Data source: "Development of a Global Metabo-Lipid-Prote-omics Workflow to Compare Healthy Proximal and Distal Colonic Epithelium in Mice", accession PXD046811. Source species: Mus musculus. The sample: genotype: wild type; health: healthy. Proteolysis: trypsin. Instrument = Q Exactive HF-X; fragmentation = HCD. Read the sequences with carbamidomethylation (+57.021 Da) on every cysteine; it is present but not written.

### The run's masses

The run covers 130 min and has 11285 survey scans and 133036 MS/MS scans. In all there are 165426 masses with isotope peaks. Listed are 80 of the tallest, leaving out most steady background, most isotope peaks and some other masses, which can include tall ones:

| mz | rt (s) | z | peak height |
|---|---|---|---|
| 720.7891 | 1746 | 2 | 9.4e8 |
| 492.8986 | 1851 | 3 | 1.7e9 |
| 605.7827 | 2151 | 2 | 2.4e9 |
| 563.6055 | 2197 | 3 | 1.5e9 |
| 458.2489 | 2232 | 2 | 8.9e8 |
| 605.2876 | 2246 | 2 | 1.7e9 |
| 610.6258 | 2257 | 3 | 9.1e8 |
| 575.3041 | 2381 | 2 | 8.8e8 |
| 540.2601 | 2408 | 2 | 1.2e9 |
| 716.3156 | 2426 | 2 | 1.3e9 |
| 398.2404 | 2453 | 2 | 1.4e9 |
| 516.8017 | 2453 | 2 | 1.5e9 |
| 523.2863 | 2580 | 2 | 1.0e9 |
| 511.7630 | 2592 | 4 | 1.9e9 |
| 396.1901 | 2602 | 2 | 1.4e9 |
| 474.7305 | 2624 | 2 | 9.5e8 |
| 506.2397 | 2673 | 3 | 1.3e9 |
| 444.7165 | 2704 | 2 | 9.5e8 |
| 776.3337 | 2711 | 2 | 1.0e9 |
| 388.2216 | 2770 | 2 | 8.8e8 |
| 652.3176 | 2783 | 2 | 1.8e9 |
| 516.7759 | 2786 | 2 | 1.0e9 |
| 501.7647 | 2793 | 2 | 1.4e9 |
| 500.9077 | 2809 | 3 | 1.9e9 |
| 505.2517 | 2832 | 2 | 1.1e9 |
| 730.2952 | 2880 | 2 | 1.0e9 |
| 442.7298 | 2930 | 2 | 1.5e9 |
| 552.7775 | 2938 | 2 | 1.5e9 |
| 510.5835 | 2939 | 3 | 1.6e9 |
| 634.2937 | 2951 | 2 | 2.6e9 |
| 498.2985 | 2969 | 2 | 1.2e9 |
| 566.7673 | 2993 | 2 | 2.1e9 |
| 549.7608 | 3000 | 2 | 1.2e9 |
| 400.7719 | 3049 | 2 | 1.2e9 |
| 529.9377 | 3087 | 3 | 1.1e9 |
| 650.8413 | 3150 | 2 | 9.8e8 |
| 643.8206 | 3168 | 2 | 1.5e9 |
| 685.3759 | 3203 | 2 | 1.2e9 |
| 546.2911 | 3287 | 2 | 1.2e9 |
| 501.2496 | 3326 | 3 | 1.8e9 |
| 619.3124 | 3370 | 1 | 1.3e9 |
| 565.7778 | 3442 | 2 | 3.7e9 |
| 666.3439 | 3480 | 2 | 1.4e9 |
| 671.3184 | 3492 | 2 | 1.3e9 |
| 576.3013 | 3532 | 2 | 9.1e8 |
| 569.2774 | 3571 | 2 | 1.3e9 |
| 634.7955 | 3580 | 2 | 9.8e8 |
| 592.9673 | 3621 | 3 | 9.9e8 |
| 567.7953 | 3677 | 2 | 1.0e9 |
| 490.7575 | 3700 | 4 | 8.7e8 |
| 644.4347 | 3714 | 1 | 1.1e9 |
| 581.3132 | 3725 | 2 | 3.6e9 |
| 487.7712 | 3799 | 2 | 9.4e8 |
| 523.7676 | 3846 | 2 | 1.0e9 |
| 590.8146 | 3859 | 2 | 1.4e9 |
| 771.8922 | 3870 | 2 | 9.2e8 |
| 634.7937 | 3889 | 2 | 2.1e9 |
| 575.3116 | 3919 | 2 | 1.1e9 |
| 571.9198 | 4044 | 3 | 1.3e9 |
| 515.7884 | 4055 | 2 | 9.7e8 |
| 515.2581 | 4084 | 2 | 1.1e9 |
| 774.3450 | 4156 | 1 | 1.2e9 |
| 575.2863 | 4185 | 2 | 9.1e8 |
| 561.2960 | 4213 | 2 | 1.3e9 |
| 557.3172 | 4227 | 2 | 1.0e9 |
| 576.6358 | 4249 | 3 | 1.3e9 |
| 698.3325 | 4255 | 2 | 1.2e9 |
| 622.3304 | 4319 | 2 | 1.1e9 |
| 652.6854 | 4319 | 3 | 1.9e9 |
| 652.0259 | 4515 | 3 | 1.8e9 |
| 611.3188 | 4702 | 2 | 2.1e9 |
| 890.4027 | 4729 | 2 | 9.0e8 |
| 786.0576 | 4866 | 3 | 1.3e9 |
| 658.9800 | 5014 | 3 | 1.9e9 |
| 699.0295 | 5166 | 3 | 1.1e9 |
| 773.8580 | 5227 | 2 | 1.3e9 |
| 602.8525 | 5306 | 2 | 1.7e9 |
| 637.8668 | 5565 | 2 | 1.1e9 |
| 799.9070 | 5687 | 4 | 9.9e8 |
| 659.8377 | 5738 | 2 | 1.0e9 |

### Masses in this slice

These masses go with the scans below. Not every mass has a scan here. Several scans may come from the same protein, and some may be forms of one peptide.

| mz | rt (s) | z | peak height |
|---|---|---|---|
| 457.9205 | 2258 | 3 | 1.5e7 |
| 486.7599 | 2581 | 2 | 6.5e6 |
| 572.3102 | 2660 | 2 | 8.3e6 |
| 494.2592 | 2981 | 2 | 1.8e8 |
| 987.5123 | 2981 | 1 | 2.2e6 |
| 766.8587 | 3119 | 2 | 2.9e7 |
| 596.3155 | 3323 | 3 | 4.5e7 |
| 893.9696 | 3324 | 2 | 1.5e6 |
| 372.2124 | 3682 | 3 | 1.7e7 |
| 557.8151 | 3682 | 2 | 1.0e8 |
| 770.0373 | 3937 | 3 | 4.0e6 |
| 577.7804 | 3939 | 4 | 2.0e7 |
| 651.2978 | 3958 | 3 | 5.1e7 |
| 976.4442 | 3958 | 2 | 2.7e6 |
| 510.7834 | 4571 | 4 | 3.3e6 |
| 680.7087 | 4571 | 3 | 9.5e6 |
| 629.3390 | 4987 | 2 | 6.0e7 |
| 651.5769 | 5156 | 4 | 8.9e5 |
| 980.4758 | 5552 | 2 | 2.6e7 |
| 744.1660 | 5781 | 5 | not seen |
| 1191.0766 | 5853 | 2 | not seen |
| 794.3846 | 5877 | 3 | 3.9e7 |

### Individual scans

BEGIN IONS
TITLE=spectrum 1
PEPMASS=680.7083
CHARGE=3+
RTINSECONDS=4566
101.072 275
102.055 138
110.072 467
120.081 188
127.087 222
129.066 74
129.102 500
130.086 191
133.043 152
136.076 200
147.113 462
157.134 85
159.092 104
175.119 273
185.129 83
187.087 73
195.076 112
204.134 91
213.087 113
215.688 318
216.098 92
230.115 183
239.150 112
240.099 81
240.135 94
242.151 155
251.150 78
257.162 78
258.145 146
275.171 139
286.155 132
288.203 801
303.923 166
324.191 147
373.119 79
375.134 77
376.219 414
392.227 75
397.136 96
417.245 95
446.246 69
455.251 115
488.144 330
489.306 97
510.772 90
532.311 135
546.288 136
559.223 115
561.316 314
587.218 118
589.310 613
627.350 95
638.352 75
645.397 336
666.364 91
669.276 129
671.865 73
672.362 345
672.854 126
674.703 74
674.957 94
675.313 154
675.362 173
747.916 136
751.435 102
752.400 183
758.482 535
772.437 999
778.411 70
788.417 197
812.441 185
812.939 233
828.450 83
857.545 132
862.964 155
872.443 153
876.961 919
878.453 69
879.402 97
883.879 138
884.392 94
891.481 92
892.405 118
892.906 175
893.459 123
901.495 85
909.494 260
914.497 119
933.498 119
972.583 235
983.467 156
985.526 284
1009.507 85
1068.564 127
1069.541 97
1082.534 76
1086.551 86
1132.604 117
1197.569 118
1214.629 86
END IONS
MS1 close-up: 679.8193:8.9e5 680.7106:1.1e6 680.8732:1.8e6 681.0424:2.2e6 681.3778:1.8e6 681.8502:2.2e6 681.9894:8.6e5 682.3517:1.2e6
Peptide: VRELERENLLLEEELR
Reliability: near certain
Could also be: -
Labelled peaks:
175.119	y1+
288.203	y2+
417.245	y3+
546.288	y4+
788.417	y6+
901.495	y7+
828.450	y13++
627.350	b5+
392.227	b6++
747.916	b12++
812.441	b13++
876.961	b14++
933.498	b15++
239.150	b2-NH3+
120.081	b2-NH3++
1009.507	b8-NH3+
674.703	precursor-H2O+++
102.055	Imm-E
812.939	b13++ iso1

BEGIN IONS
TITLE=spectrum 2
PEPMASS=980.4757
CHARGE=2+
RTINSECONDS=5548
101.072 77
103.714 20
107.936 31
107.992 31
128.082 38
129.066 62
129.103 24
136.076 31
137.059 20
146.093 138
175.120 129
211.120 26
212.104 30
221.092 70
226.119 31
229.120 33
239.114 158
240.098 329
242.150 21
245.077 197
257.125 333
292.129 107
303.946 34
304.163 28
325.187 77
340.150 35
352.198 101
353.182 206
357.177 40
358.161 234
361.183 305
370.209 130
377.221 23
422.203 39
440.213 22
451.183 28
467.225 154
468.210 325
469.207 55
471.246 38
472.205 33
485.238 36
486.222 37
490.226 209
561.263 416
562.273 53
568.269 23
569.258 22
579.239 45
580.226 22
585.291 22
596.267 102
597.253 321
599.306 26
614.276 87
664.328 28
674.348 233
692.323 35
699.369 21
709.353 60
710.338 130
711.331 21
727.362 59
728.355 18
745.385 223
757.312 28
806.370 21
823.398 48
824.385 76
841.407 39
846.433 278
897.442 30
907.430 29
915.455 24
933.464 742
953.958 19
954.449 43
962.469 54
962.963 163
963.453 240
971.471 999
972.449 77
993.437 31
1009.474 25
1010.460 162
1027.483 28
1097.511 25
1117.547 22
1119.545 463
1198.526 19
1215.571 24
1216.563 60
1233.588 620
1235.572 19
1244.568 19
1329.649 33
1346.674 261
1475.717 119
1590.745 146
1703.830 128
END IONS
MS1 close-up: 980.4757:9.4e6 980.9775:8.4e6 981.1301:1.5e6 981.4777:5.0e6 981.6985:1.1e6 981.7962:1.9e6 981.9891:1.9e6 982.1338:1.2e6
Peptide: QQLDELNWSTALAEGER
Reliability: near certain
Could also be: -
Labelled peaks:
175.120	y1+
304.163	y2+
361.183	y3+
490.226	y4+
561.263	y5+
674.348	y6+
745.385	y7+
846.433	y8+
933.464	y9+
1119.545	y10+
1233.588	y11+
1346.674	y12+
1475.717	y13+
1590.745	y14+
1703.830	y15+
257.125	b2+
370.209	b3+
485.238	b4+
614.276	b5+
727.362	b6+
841.407	b7+
1027.483	b8+
1215.571	b10+
728.355	y7-NH3+
915.455	y9-H2O+
1216.563	y11-NH3+
1329.649	y12-NH3+
239.114	b2-H2O+
240.098	b2-NH3+
352.198	b3-H2O+
353.182	b3-NH3+
467.225	b4-H2O+
468.210	b4-NH3+
596.267	b5-H2O+
597.253	b5-NH3+
709.353	b6-H2O+
710.338	b6-NH3+
823.398	b7-H2O+
824.385	b7-NH3+
1009.474	b8-H2O+
1010.460	b8-NH3+
101.072	a1+
699.369	a6+
971.471	precursor-H2O++
229.120	internal LD
242.150	internal QL
245.077	internal DE
340.150	internal LDE-H2O
357.177	internal QLD
358.161	internal LDE
471.246	internal LDEL
472.205	internal DELN
486.222	internal QLDE

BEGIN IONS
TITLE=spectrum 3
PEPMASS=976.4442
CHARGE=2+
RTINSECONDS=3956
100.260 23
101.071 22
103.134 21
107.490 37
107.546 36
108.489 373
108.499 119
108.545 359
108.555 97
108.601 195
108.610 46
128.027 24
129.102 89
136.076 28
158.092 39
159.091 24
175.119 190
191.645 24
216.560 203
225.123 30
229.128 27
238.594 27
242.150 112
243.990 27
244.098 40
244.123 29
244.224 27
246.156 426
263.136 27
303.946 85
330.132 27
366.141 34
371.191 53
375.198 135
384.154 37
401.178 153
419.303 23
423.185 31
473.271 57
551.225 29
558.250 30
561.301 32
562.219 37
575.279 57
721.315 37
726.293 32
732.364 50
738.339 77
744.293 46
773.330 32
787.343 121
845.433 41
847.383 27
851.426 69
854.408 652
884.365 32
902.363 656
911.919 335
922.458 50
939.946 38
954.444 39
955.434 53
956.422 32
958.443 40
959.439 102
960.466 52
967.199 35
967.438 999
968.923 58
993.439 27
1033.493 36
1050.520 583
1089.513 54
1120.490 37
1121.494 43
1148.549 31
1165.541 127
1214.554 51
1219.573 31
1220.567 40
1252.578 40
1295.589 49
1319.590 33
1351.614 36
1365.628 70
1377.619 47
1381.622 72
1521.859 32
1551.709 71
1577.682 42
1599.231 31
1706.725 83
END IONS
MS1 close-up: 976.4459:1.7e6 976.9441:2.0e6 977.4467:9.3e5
Peptide: EDRWAEDQALYAEEAR
Reliability: near certain
Could also be: -
Labelled peaks:
175.119	y1+
246.156	y2+
375.198	y3+
575.279	y5+
738.339	y6+
851.426	y7+
922.458	y8+
1050.520	y9+
1165.541	y10+
1365.628	y12+
1551.709	y13+
854.408	y14++
911.919	y15++
401.178	b3+
787.343	b6+
902.363	b7+
551.225	b9++
1214.554	b10+
1377.619	b11+
1577.682	b13+
1706.725	b14+
158.092	y1-NH3+
229.128	y2-NH3+
558.250	y5-NH3+
721.315	y6-NH3+
1033.493	y9-NH3+
384.154	b3-NH3+
884.365	b7-H2O+
967.438	precursor-H2O++
330.132	internal AEE
101.071	Imm-Q
136.076	Imm-Y
159.091	Imm-W

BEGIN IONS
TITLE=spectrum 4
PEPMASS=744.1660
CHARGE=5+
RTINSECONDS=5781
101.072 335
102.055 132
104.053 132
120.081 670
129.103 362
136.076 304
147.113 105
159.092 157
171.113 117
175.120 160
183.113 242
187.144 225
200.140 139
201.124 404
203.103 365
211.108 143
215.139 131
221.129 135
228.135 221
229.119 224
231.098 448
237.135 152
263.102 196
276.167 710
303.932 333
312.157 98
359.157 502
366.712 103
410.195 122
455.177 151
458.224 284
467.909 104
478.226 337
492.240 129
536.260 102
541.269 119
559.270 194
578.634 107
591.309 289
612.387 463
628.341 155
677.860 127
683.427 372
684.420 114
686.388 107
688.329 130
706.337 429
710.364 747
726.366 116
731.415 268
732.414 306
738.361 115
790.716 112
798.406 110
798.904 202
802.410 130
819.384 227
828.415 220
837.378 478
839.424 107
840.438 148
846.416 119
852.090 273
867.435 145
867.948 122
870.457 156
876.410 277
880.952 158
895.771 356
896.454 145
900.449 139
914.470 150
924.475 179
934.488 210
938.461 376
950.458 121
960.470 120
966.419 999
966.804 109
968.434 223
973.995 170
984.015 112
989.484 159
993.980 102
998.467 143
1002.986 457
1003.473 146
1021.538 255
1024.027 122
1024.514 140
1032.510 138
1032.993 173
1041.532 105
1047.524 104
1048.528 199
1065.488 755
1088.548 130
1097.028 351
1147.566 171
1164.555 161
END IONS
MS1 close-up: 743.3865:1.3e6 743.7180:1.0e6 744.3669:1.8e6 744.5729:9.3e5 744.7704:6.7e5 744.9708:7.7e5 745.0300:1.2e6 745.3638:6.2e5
Peptide: HVKLGPTEMWRTEQ(deam)VTFGGPTAQVVEMDLSDTR
Reliability: toss-up
Could also be: HVKLGPTEMWRTEQVTFGGPTAQ(deam)VVEMDLSDTR, long shot; HVKLGPTEMWRTEQVTFGGPTAQVVEMDLSDTR picked at isotope +1, long shot
Labelled peaks, assuming the first:
175.120	y1+
276.167	y2+
478.226	y4+
591.309	y5+
706.337	y6+
837.378	y7+
966.419	y8+
1065.488	y9+
1164.555	y10+
237.135	b2+
688.329	y6-H2O+
1002.986	y19-H2O++
1003.473	y19-NH3++
710.364	b12-NH3++
101.072	Imm-Q
102.055	Imm-E
104.053	Imm-M
120.081	Imm-F
159.092	Imm-W

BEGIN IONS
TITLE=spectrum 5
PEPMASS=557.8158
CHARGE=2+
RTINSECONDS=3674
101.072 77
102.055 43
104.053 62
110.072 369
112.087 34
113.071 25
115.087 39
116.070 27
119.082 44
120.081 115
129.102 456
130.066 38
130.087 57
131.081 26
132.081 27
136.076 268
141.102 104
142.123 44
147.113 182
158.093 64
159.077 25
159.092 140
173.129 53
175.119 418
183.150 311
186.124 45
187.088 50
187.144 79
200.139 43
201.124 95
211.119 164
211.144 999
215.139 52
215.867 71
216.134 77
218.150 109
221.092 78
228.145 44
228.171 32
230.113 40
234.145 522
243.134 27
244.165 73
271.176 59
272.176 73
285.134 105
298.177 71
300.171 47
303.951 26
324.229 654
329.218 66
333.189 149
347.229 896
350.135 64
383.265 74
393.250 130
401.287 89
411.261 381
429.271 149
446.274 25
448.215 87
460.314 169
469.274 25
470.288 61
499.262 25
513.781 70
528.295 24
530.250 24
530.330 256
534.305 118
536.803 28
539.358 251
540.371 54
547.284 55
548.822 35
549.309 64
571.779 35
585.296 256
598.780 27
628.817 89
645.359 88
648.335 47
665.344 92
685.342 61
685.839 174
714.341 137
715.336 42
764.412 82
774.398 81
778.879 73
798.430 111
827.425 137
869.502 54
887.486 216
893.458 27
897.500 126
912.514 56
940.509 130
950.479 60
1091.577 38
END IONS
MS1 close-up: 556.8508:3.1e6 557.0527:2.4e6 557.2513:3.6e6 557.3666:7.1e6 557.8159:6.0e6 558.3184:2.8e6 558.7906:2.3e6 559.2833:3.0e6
Peptide: ARLEDELLR
Reliability: near certain
Could also be: -
Labelled peaks:
175.119	y1+
401.287	y3+
530.330	y4+
645.359	y5+
774.398	y6+
887.486	y7+
228.145	b2+
585.296	b5+
714.341	b6+
827.425	b7+
940.509	b8+
158.093	y1-NH3+
271.176	y2-NH3+
513.781	y8-NH3++
211.119	b2-NH3+
912.514	a8+
102.055	Imm-E
112.087	Imm-R-NH3

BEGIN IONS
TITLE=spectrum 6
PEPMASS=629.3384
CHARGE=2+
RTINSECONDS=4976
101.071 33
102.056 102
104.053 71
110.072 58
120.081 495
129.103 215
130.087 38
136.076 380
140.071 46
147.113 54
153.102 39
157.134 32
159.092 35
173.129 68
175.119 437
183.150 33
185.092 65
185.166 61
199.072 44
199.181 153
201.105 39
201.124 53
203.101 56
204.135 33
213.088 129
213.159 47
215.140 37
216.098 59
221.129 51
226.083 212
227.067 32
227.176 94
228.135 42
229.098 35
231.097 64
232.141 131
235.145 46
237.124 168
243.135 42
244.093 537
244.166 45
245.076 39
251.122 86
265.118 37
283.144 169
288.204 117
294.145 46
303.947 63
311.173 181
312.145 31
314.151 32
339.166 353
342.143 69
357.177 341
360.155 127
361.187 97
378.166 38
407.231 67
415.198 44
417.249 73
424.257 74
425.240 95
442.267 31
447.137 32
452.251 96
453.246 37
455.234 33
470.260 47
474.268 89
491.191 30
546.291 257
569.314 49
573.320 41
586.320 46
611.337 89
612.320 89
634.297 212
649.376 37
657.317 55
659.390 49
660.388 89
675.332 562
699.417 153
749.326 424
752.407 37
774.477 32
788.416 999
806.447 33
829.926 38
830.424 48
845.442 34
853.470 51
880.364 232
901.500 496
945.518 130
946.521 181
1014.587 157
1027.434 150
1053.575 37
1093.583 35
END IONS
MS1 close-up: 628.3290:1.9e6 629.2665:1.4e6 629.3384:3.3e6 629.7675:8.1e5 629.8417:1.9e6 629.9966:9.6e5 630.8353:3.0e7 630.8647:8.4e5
Against scan 1, this peptide measures about 782.44 Da lighter. Shared peaks include that scan's y1+, y2+, y3+, y4+, y6+ and y7+.
Peptide: ENLLLEEELR
Reliability: near certain
Could also be: -
Labelled peaks:
175.119	y1+
288.204	y2+
417.249	y3+
546.291	y4+
675.332	y5+
788.416	y6+
901.500	y7+
1014.587	y8+
244.093	b2+
357.177	b3+
470.260	b4+
657.317	y5-H2O+
226.083	b2-H2O+
227.067	b2-NH3+
339.166	b3-H2O+
452.251	b4-H2O+
102.056	a1+
216.098	a2+
442.267	a4+
199.181	internal LL-CO
215.140	internal LE-CO
227.176	internal LL
228.135	internal NL
243.135	internal LE
Probable second peptide in the scan: ETFMDCLEGR, 2+, precursor 629.27. Ions: b2+ 231.097, y2+ 232.141, b3+ 378.166, y4+ 474.268, y5+ 634.297, y6+ 749.326, y7+ 880.364, y8+ 1027.434

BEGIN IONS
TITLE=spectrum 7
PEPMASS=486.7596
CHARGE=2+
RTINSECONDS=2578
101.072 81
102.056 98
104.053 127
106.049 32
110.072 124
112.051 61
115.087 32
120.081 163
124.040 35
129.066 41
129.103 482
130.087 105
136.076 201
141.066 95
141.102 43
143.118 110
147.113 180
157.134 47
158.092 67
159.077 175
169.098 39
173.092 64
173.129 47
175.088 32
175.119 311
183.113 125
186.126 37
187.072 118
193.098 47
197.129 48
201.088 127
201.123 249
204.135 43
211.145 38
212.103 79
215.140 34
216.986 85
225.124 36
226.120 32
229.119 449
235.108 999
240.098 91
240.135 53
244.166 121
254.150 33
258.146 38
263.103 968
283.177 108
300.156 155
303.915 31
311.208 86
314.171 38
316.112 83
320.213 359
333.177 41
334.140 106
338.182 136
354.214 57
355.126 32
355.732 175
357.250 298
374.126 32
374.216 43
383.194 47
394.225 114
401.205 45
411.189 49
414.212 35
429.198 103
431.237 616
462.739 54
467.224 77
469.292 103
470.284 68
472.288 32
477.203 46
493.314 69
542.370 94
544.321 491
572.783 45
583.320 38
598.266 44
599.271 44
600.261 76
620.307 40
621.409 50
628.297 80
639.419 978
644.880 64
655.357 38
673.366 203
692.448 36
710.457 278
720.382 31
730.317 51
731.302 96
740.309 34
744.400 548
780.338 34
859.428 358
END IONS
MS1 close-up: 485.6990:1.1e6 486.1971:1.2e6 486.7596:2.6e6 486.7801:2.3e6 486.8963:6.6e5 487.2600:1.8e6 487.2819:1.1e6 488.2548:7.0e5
Peptide: LDAELGAQR
Reliability: near certain
Could also be: -
Labelled peaks:
175.119	y1+
374.216	y3+
431.237	y4+
544.321	y5+
673.366	y6+
744.400	y7+
859.428	y8+
229.119	b2+
300.156	b3+
429.198	b4+
158.092	y1-NH3+
414.212	y4-NH3+
655.357	y6-H2O+
411.189	b4-H2O+
201.123	a2+
401.205	a4+
314.171	internal AEL
316.112	internal DAE
101.072	Imm-Q
102.056	Imm-E
Probable second peptide in the scan: DFAPGKPLK, 2+, precursor 486.78. Ions: y1+ 147.113, b2+ 263.103, b3+ 334.140, y3+ 357.250, y5+ 542.370, y6+ 639.419, y7+ 710.457

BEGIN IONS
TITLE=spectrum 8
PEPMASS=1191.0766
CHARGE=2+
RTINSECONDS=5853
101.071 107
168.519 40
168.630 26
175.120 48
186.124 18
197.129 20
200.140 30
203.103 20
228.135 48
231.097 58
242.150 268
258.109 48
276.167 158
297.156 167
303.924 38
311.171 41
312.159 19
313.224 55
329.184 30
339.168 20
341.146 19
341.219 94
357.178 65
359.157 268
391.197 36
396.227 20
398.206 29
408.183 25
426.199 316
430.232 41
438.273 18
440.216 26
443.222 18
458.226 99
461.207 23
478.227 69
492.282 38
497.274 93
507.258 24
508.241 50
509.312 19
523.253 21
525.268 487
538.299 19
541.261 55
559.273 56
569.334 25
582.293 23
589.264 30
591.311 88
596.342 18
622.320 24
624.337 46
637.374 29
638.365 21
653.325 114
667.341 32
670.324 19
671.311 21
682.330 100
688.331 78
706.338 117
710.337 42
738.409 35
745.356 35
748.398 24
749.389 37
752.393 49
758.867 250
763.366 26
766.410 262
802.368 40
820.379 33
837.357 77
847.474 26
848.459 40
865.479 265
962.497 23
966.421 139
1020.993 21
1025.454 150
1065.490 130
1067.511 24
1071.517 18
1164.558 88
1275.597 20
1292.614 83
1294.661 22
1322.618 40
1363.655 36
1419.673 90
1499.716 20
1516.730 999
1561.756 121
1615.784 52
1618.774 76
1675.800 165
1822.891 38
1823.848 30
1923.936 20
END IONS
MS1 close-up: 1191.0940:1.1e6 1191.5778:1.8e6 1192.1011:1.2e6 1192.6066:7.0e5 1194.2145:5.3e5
Peptide: TEQVTFGGPTAQVVEMDLSDTR
Reliability: very likely
Could also be: -
Labelled peaks:
175.120	y1+
276.167	y2+
391.197	y3+
478.227	y4+
591.311	y5+
966.421	y8+
1065.490	y9+
1164.558	y10+
1292.614	y11+
1363.655	y12+
682.330	y12++
1561.756	y14+
1618.774	y15+
231.097	b2+
359.157	b3+
458.226	b4+
559.273	b5+
706.338	b6+
763.366	b7+
820.379	b8+
1675.800	b16+
1275.597	y11-NH3+
1067.511	y20-NH3++
341.146	b3-H2O+
440.216	b4-H2O+
541.261	b5-H2O+
688.331	b6-H2O+
745.356	b7-H2O+
802.368	b8-H2O+
1071.517	b11-H2O+
203.103	a2+
430.232	a4+
311.171	internal QVT-H2O
329.184	internal QVT
339.168	internal EQV-H2O
357.178	internal EQV
398.206	internal PTAQ
497.274	internal PTAQV
596.342	internal PTAQVV
101.071	Imm-Q

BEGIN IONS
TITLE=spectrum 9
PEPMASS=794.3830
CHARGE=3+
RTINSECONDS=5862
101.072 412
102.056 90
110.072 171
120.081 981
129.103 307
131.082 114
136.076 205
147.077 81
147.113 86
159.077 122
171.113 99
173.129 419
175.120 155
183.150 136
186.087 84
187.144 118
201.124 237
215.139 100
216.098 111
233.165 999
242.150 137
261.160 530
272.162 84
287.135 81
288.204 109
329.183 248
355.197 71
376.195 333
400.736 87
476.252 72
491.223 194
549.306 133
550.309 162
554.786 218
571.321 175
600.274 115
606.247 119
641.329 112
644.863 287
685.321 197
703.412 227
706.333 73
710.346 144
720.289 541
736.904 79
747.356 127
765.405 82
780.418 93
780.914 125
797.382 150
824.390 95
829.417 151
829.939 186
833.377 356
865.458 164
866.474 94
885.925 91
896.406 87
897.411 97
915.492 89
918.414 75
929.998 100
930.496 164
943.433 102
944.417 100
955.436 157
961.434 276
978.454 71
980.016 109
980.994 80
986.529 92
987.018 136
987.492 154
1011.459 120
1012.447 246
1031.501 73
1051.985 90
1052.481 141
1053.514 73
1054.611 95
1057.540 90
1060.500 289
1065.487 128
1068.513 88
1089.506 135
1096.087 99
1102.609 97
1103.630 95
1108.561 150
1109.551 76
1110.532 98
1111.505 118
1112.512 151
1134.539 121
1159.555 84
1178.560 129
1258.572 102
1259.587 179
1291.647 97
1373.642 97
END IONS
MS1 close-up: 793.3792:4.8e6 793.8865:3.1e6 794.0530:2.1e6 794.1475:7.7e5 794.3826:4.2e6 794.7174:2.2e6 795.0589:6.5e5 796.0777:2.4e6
Peptide: IFFSDIHFGNIQQINDDGSGR picked at isotope +1
Reliability: very likely
Could also be: -
Labelled peaks:
175.120	y1+
376.195	y4+
491.223	y5+
606.247	y6+
720.289	y7+
833.377	y8+
961.434	y9+
1089.506	y10+
1373.642	y13+
885.925	y16++
943.433	y17++
1060.500	y19++
261.160	b2+
1178.560	b10+
1291.647	b11+
710.346	b12++
1031.501	b18++
944.417	y9-NH3+
978.454	y18-NH3++
1051.985	y19-NH3++
233.165	a2+
101.072	Imm-Q
110.072	Imm-H
120.081	Imm-F
1052.481	y19-NH3++ iso1

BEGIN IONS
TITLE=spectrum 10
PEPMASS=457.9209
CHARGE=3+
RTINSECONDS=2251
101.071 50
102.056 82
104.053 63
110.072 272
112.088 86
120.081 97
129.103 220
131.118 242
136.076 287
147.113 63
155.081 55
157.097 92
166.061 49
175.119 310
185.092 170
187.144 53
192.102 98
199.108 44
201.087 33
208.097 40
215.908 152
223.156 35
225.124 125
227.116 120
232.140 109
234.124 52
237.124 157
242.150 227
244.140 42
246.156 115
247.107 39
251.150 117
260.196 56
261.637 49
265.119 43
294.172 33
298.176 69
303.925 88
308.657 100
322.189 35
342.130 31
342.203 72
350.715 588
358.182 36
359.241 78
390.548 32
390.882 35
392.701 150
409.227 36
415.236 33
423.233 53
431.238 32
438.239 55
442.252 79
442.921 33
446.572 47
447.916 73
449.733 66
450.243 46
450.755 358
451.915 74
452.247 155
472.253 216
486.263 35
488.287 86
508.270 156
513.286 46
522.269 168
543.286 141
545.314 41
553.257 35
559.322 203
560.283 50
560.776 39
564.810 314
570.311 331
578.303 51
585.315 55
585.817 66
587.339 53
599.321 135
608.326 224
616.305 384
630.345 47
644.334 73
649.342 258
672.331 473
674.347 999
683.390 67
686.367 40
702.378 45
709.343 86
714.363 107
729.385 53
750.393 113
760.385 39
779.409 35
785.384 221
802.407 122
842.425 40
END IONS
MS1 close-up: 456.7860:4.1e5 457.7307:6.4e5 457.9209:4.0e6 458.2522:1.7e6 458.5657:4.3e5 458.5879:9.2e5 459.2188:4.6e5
Peptide: SRLDAELGAQRR
Reliability: near certain
Could also be: -
Labelled peaks:
175.119	y1+
587.339	y5+
294.172	y5++
350.715	y6++
415.236	y7++
450.755	y8++
508.270	y9++
564.810	y10++
244.140	b2+
472.253	b4+
543.286	b5+
672.331	b6+
599.321	b11++
442.252	y3-NH3+
513.286	y4-NH3+
570.311	y5-NH3+
683.390	y6-NH3+
342.203	y6-NH3++
227.116	b2-NH3+
644.334	a6+
451.915	precursor-H2O+++
452.247	precursor-NH3+++
242.150	internal LGA
101.071	Imm-Q
102.056	Imm-E
112.088	Imm-R-NH3

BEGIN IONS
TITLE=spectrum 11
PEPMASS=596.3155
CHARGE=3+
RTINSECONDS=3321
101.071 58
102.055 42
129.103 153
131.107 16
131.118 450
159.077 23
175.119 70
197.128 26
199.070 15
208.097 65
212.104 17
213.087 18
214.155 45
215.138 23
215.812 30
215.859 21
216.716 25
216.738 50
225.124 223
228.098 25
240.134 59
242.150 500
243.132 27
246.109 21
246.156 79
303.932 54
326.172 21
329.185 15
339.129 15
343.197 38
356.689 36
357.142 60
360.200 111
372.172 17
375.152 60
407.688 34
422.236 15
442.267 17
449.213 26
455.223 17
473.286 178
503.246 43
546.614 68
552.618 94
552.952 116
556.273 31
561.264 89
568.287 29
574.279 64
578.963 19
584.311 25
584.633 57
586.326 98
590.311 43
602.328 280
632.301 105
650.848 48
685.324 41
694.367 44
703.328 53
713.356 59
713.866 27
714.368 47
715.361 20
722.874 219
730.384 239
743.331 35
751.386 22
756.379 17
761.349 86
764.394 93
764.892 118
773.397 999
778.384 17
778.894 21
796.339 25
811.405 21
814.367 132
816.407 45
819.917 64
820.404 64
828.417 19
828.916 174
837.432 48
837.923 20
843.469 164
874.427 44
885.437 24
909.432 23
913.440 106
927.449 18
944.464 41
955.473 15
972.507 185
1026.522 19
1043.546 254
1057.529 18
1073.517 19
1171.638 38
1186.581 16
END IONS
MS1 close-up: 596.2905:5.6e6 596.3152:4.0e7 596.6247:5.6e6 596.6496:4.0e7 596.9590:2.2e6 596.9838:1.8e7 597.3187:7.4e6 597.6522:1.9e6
Peptide: LQTGSEKAELQELNAR
Reliability: near certain
Could also be: -
Labelled peaks:
175.119	y1+
246.156	y2+
360.200	y3+
473.286	y4+
602.328	y5+
730.384	y6+
843.469	y7+
422.236	y7++
972.507	y8+
1043.546	y9+
1171.638	y10+
586.326	y10++
650.848	y11++
694.367	y12++
722.874	y13++
773.397	y14++
837.432	y15++
242.150	b2+
343.197	b3+
944.464	b9+
714.368	b13++
584.311	y5-H2O+
713.356	y6-NH3+
356.689	y6-H2O++
955.473	y8-NH3+
1026.522	y9-NH3+
713.866	y13-H2O++
764.394	y14-H2O++
764.892	y14-NH3++
828.417	y15-H2O++
828.916	y15-NH3++
225.124	b2-NH3+
326.172	b3-NH3+
927.449	b9-NH3+
214.155	a2+
590.311	precursor-H2O+++
159.077	internal TG
228.098	internal TGS-H2O
246.109	internal TGS
329.185	internal EKA
375.152	internal TGSE
442.267	internal KAEL
101.071	Imm-Q
102.055	Imm-E
Probable second peptide in the scan: RQEEEAAVLEAGEEAR, 3+, precursor 596.29. Ions: y5+ 561.264, y6+ 632.301, b6+ 743.331, y7+ 761.349, b7+ 814.367, y8+ 874.427, b8+ 913.440

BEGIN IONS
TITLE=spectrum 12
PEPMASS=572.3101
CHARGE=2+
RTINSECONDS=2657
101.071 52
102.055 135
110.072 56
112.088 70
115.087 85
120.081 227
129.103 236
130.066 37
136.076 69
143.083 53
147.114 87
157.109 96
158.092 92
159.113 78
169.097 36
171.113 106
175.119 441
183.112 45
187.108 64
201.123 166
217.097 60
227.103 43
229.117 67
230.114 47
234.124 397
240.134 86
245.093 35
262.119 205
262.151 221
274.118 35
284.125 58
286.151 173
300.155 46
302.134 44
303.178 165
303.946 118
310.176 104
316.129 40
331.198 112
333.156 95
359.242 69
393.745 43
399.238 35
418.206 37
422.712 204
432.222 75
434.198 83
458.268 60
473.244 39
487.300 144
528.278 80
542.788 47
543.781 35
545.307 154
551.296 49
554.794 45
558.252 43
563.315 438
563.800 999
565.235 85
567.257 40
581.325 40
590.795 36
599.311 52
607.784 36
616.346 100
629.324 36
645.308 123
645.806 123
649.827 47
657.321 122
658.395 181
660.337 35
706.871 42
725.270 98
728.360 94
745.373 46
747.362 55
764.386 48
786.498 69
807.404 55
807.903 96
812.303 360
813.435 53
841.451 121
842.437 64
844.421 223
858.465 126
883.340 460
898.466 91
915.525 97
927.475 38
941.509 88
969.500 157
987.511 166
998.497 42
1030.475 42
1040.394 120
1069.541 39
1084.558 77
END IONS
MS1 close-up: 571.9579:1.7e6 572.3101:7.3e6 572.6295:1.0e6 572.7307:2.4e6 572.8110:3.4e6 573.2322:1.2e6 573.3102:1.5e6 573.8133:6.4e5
Peptide: RELEEALGAR
Reliability: near certain
Could also be: -
Labelled peaks:
175.119	y1+
303.178	y3+
487.300	y5+
616.346	y6+
858.465	y8+
987.511	y9+
286.151	b2+
399.238	b3+
528.278	b4+
657.321	b5+
728.360	b6+
841.451	b7+
898.466	b8+
969.500	b9+
157.109	y1-H2O+
158.092	y1-NH3+
599.311	y6-NH3+
629.324	a5+
941.509	a9+
563.800	precursor-NH3++
102.055	Imm-E
112.088	Imm-R-NH3
Probable second peptide in the scan: NFASCMGDSR, 2+, precursor 572.73. Ions: b2+ 262.119, y2+ 262.151, b3+ 333.156, y4+ 434.198, y6+ 725.270, y7+ 812.303, y8+ 883.340

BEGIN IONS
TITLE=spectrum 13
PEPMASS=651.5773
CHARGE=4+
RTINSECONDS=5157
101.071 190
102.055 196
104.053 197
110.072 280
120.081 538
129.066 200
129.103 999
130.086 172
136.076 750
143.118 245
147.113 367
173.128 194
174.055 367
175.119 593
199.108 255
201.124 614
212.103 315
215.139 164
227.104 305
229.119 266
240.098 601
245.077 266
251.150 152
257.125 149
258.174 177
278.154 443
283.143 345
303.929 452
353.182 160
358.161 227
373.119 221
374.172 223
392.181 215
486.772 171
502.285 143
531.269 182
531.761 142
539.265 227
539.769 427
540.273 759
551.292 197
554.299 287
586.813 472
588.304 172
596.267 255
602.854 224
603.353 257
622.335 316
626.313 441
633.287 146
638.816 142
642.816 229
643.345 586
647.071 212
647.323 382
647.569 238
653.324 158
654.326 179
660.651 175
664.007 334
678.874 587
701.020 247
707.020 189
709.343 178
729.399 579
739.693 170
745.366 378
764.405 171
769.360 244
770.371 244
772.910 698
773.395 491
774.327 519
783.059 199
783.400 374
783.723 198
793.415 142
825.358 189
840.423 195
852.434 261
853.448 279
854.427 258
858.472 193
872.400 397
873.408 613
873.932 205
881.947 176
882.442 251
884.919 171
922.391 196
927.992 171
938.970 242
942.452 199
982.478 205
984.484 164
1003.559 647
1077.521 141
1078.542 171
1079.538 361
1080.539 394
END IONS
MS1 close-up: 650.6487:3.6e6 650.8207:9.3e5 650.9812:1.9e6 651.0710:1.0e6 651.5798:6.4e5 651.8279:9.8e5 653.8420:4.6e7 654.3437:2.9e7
Peptide: QQLDELNW(diox)STALAEGERDALRR
Reliability: very likely
Could also be: -
Labelled peaks:
175.119	y1+
258.174	y4++
486.772	y8++
551.292	y9++
586.813	y10++
643.345	y11++
678.874	y12++
729.399	y13++
772.910	y14++
881.947	y15++
588.304	y15+++
938.970	y16++
626.313	y16+++
664.007	y17+++
707.020	y18+++
745.366	y19+++
783.059	y20+++
257.125	b2+
764.405	y14-NH3++
240.098	b2-NH3+
353.182	b3-NH3+
596.267	b5-H2O+
709.343	b6-H2O+
101.071	a1+
647.071	precursor-H2O++++
647.323	precursor-NH3++++
358.161	internal LDE
102.055	Imm-E
647.569	precursor-NH3++++ iso1
783.400	y20+++ iso1
882.442	y15++ iso1

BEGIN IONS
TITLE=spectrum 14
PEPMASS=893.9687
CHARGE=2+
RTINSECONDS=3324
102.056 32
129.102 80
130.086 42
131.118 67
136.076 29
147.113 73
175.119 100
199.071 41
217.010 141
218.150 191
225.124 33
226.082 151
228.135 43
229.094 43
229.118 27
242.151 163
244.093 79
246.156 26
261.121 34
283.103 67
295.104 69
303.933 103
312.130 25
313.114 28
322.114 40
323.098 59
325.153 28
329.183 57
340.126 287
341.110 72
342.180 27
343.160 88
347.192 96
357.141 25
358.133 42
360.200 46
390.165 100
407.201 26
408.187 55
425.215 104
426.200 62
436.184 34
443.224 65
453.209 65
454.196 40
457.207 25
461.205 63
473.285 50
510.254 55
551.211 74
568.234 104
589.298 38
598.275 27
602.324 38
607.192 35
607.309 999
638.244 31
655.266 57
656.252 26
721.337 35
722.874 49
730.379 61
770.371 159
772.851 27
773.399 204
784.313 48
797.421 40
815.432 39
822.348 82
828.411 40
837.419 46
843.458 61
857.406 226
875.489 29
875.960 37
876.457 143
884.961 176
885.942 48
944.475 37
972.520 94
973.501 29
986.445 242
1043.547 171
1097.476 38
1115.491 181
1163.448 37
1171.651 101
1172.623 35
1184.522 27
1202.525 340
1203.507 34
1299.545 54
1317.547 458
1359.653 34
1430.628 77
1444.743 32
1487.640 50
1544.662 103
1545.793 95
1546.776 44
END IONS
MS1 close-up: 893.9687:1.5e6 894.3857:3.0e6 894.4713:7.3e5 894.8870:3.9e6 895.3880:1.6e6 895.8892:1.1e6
The same neutral mass as scan 11, at another charge and at about the same time. The peaks in common include scan 11's y6+, y7+, y8+, y9+, y10+, y13++, y14++ and y15++.
Peptide: LQTGSEKAELQELNAR
Reliability: near certain
Could also be: -
Labelled peaks:
175.119	y1+
246.156	y2+
360.200	y3+
473.285	y4+
602.324	y5+
730.379	y6+
843.458	y7+
972.520	y8+
1043.547	y9+
1171.651	y10+
1444.743	y13+
722.874	y13++
1545.793	y14+
773.399	y14++
837.419	y15++
242.151	b2+
815.432	b8+
944.475	b9+
828.411	y15-H2O++
225.124	b2-NH3+
598.275	b6-H2O+
797.421	b8-H2O+
884.961	precursor-H2O++
329.183	internal EKA
102.056	Imm-E

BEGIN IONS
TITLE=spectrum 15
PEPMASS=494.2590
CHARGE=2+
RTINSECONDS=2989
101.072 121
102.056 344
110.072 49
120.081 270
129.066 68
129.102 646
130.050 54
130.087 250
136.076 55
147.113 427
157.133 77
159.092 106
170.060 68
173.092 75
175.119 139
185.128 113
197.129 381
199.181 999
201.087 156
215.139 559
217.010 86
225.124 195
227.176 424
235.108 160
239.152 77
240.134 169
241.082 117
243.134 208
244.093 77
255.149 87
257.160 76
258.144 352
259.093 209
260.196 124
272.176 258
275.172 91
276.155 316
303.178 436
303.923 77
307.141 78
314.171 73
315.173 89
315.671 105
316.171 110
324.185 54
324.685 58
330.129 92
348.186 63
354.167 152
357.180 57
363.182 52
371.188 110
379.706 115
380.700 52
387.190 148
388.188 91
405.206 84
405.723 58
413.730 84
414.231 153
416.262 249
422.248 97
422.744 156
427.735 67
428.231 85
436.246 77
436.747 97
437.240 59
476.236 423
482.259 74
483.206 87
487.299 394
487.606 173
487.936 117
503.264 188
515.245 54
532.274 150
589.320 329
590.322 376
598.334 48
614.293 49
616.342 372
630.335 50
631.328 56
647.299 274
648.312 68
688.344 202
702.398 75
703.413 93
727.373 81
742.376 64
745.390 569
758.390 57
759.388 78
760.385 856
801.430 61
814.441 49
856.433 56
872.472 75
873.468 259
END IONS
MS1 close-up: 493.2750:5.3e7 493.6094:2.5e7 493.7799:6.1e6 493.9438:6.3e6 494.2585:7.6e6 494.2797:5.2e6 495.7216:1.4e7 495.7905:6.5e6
Against scan 12, this peptide measures about 156.10 Da lighter. Recurring here: scan 12's y1+, y3+, y5+ and y6+. Moved by the same mass: that scan's b3+ to 243.134 (b2+ here).
Peptide: ELEEALGAR
Reliability: near certain
Could also be: -
Labelled peaks:
175.119	y1+
303.178	y3+
416.262	y4+
487.299	y5+
616.342	y6+
745.390	y7+
243.134	b2+
598.334	y6-H2O+
727.373	y7-H2O+
225.124	b2-H2O+
354.167	b3-H2O+
483.206	b4-H2O+
102.056	a1+
215.139	a2+
314.171	internal EAL
330.129	internal EEA

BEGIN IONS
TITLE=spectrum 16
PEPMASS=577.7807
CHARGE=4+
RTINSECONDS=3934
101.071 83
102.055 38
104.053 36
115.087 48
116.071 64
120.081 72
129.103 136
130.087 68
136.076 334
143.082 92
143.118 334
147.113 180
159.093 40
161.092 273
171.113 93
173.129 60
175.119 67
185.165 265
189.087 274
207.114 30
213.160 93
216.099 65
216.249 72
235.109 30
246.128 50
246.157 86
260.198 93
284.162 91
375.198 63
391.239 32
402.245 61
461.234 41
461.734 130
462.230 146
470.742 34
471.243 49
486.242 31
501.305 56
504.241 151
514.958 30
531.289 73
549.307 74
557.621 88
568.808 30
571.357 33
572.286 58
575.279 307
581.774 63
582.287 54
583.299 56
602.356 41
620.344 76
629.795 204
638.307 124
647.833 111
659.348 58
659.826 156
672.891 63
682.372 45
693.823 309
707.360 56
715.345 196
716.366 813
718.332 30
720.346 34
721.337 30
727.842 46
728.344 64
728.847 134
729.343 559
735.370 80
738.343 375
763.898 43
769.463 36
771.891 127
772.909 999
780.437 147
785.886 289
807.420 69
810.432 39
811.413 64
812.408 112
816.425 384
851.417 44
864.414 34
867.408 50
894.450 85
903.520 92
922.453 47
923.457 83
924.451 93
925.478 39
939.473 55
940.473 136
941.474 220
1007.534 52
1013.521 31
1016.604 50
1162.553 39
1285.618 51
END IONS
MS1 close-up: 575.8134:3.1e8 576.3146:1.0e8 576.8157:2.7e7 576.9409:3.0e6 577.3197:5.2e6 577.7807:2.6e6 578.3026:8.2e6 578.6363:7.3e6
Compared with scan 3, this peptide measures about 356.22 Da heavier. Shared peaks include scan 3's y1+, y2+, y3+, y5+ and y6+. Moved by the same mass, divided by the ion's charge: scan 3's b9++ to 729.343 (b12++ here).
Peptide: LSREDRWAEDQALYAEEAR
Reliability: near certain
Could also be: -
Labelled peaks:
175.119	y1+
246.157	y2+
375.198	y3+
504.241	y4+
575.279	y5+
738.343	y6+
461.734	y8++
572.286	b9++
629.795	b10++
693.823	b11++
729.343	b12++
785.886	b13++
173.129	a2+
101.071	Imm-Q
102.055	Imm-E
136.076	Imm-Y
159.093	Imm-W

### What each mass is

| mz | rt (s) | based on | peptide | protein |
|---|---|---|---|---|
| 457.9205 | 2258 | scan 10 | SRLDAELGAQRR | Synm |
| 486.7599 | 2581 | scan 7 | LDAELGAQR | Synm |
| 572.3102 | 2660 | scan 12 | RELEEALGAR | Synm |
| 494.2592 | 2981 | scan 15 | ELEEALGAR | Synm |
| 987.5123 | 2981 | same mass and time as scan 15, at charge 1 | ELEEALGAR | Synm |
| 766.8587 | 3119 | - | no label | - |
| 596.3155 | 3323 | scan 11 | LQTGSEKAELQELNAR | Synm |
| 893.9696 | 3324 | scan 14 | LQTGSEKAELQELNAR | Synm |
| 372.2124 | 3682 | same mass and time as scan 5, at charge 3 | ARLEDELLR | Synm |
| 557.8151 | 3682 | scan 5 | ARLEDELLR | Synm |
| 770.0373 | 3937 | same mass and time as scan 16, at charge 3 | LSREDRWAEDQALYAEEAR | Synm |
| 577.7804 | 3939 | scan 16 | LSREDRWAEDQALYAEEAR | Synm |
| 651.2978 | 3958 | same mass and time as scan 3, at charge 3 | EDRWAEDQALYAEEAR | Synm |
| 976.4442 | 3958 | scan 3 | EDRWAEDQALYAEEAR | Synm |
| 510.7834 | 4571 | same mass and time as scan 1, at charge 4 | VRELERENLLLEEELR | Synm |
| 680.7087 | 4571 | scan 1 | VRELERENLLLEEELR | Synm |
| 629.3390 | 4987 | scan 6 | ENLLLEEELR | Synm |
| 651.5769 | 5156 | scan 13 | QQLDELNW(diox)STALAEGERDALRR | Synm |
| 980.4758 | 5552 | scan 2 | QQLDELNWSTALAEGER | Synm |
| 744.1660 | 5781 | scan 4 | HVKLGPTEMWRTEQ(deam)VTFGGPTAQVVEMDLSDTR (uncertain) | a variant or close relative of Synm |
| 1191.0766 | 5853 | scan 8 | TEQVTFGGPTAQVVEMDLSDTR | a variant or close relative of Synm |
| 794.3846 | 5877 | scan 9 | IFFSDIHFGNIQQINDDGSGR picked at isotope +1 | - |

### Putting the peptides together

- Scans 1, 2, 3, 4, 5, 6, 7, 8, 10, 11, 12, 13, 14, 15 and 16: 14 peptides of Synemin (Synm, Q70IV5) or of its close relatives.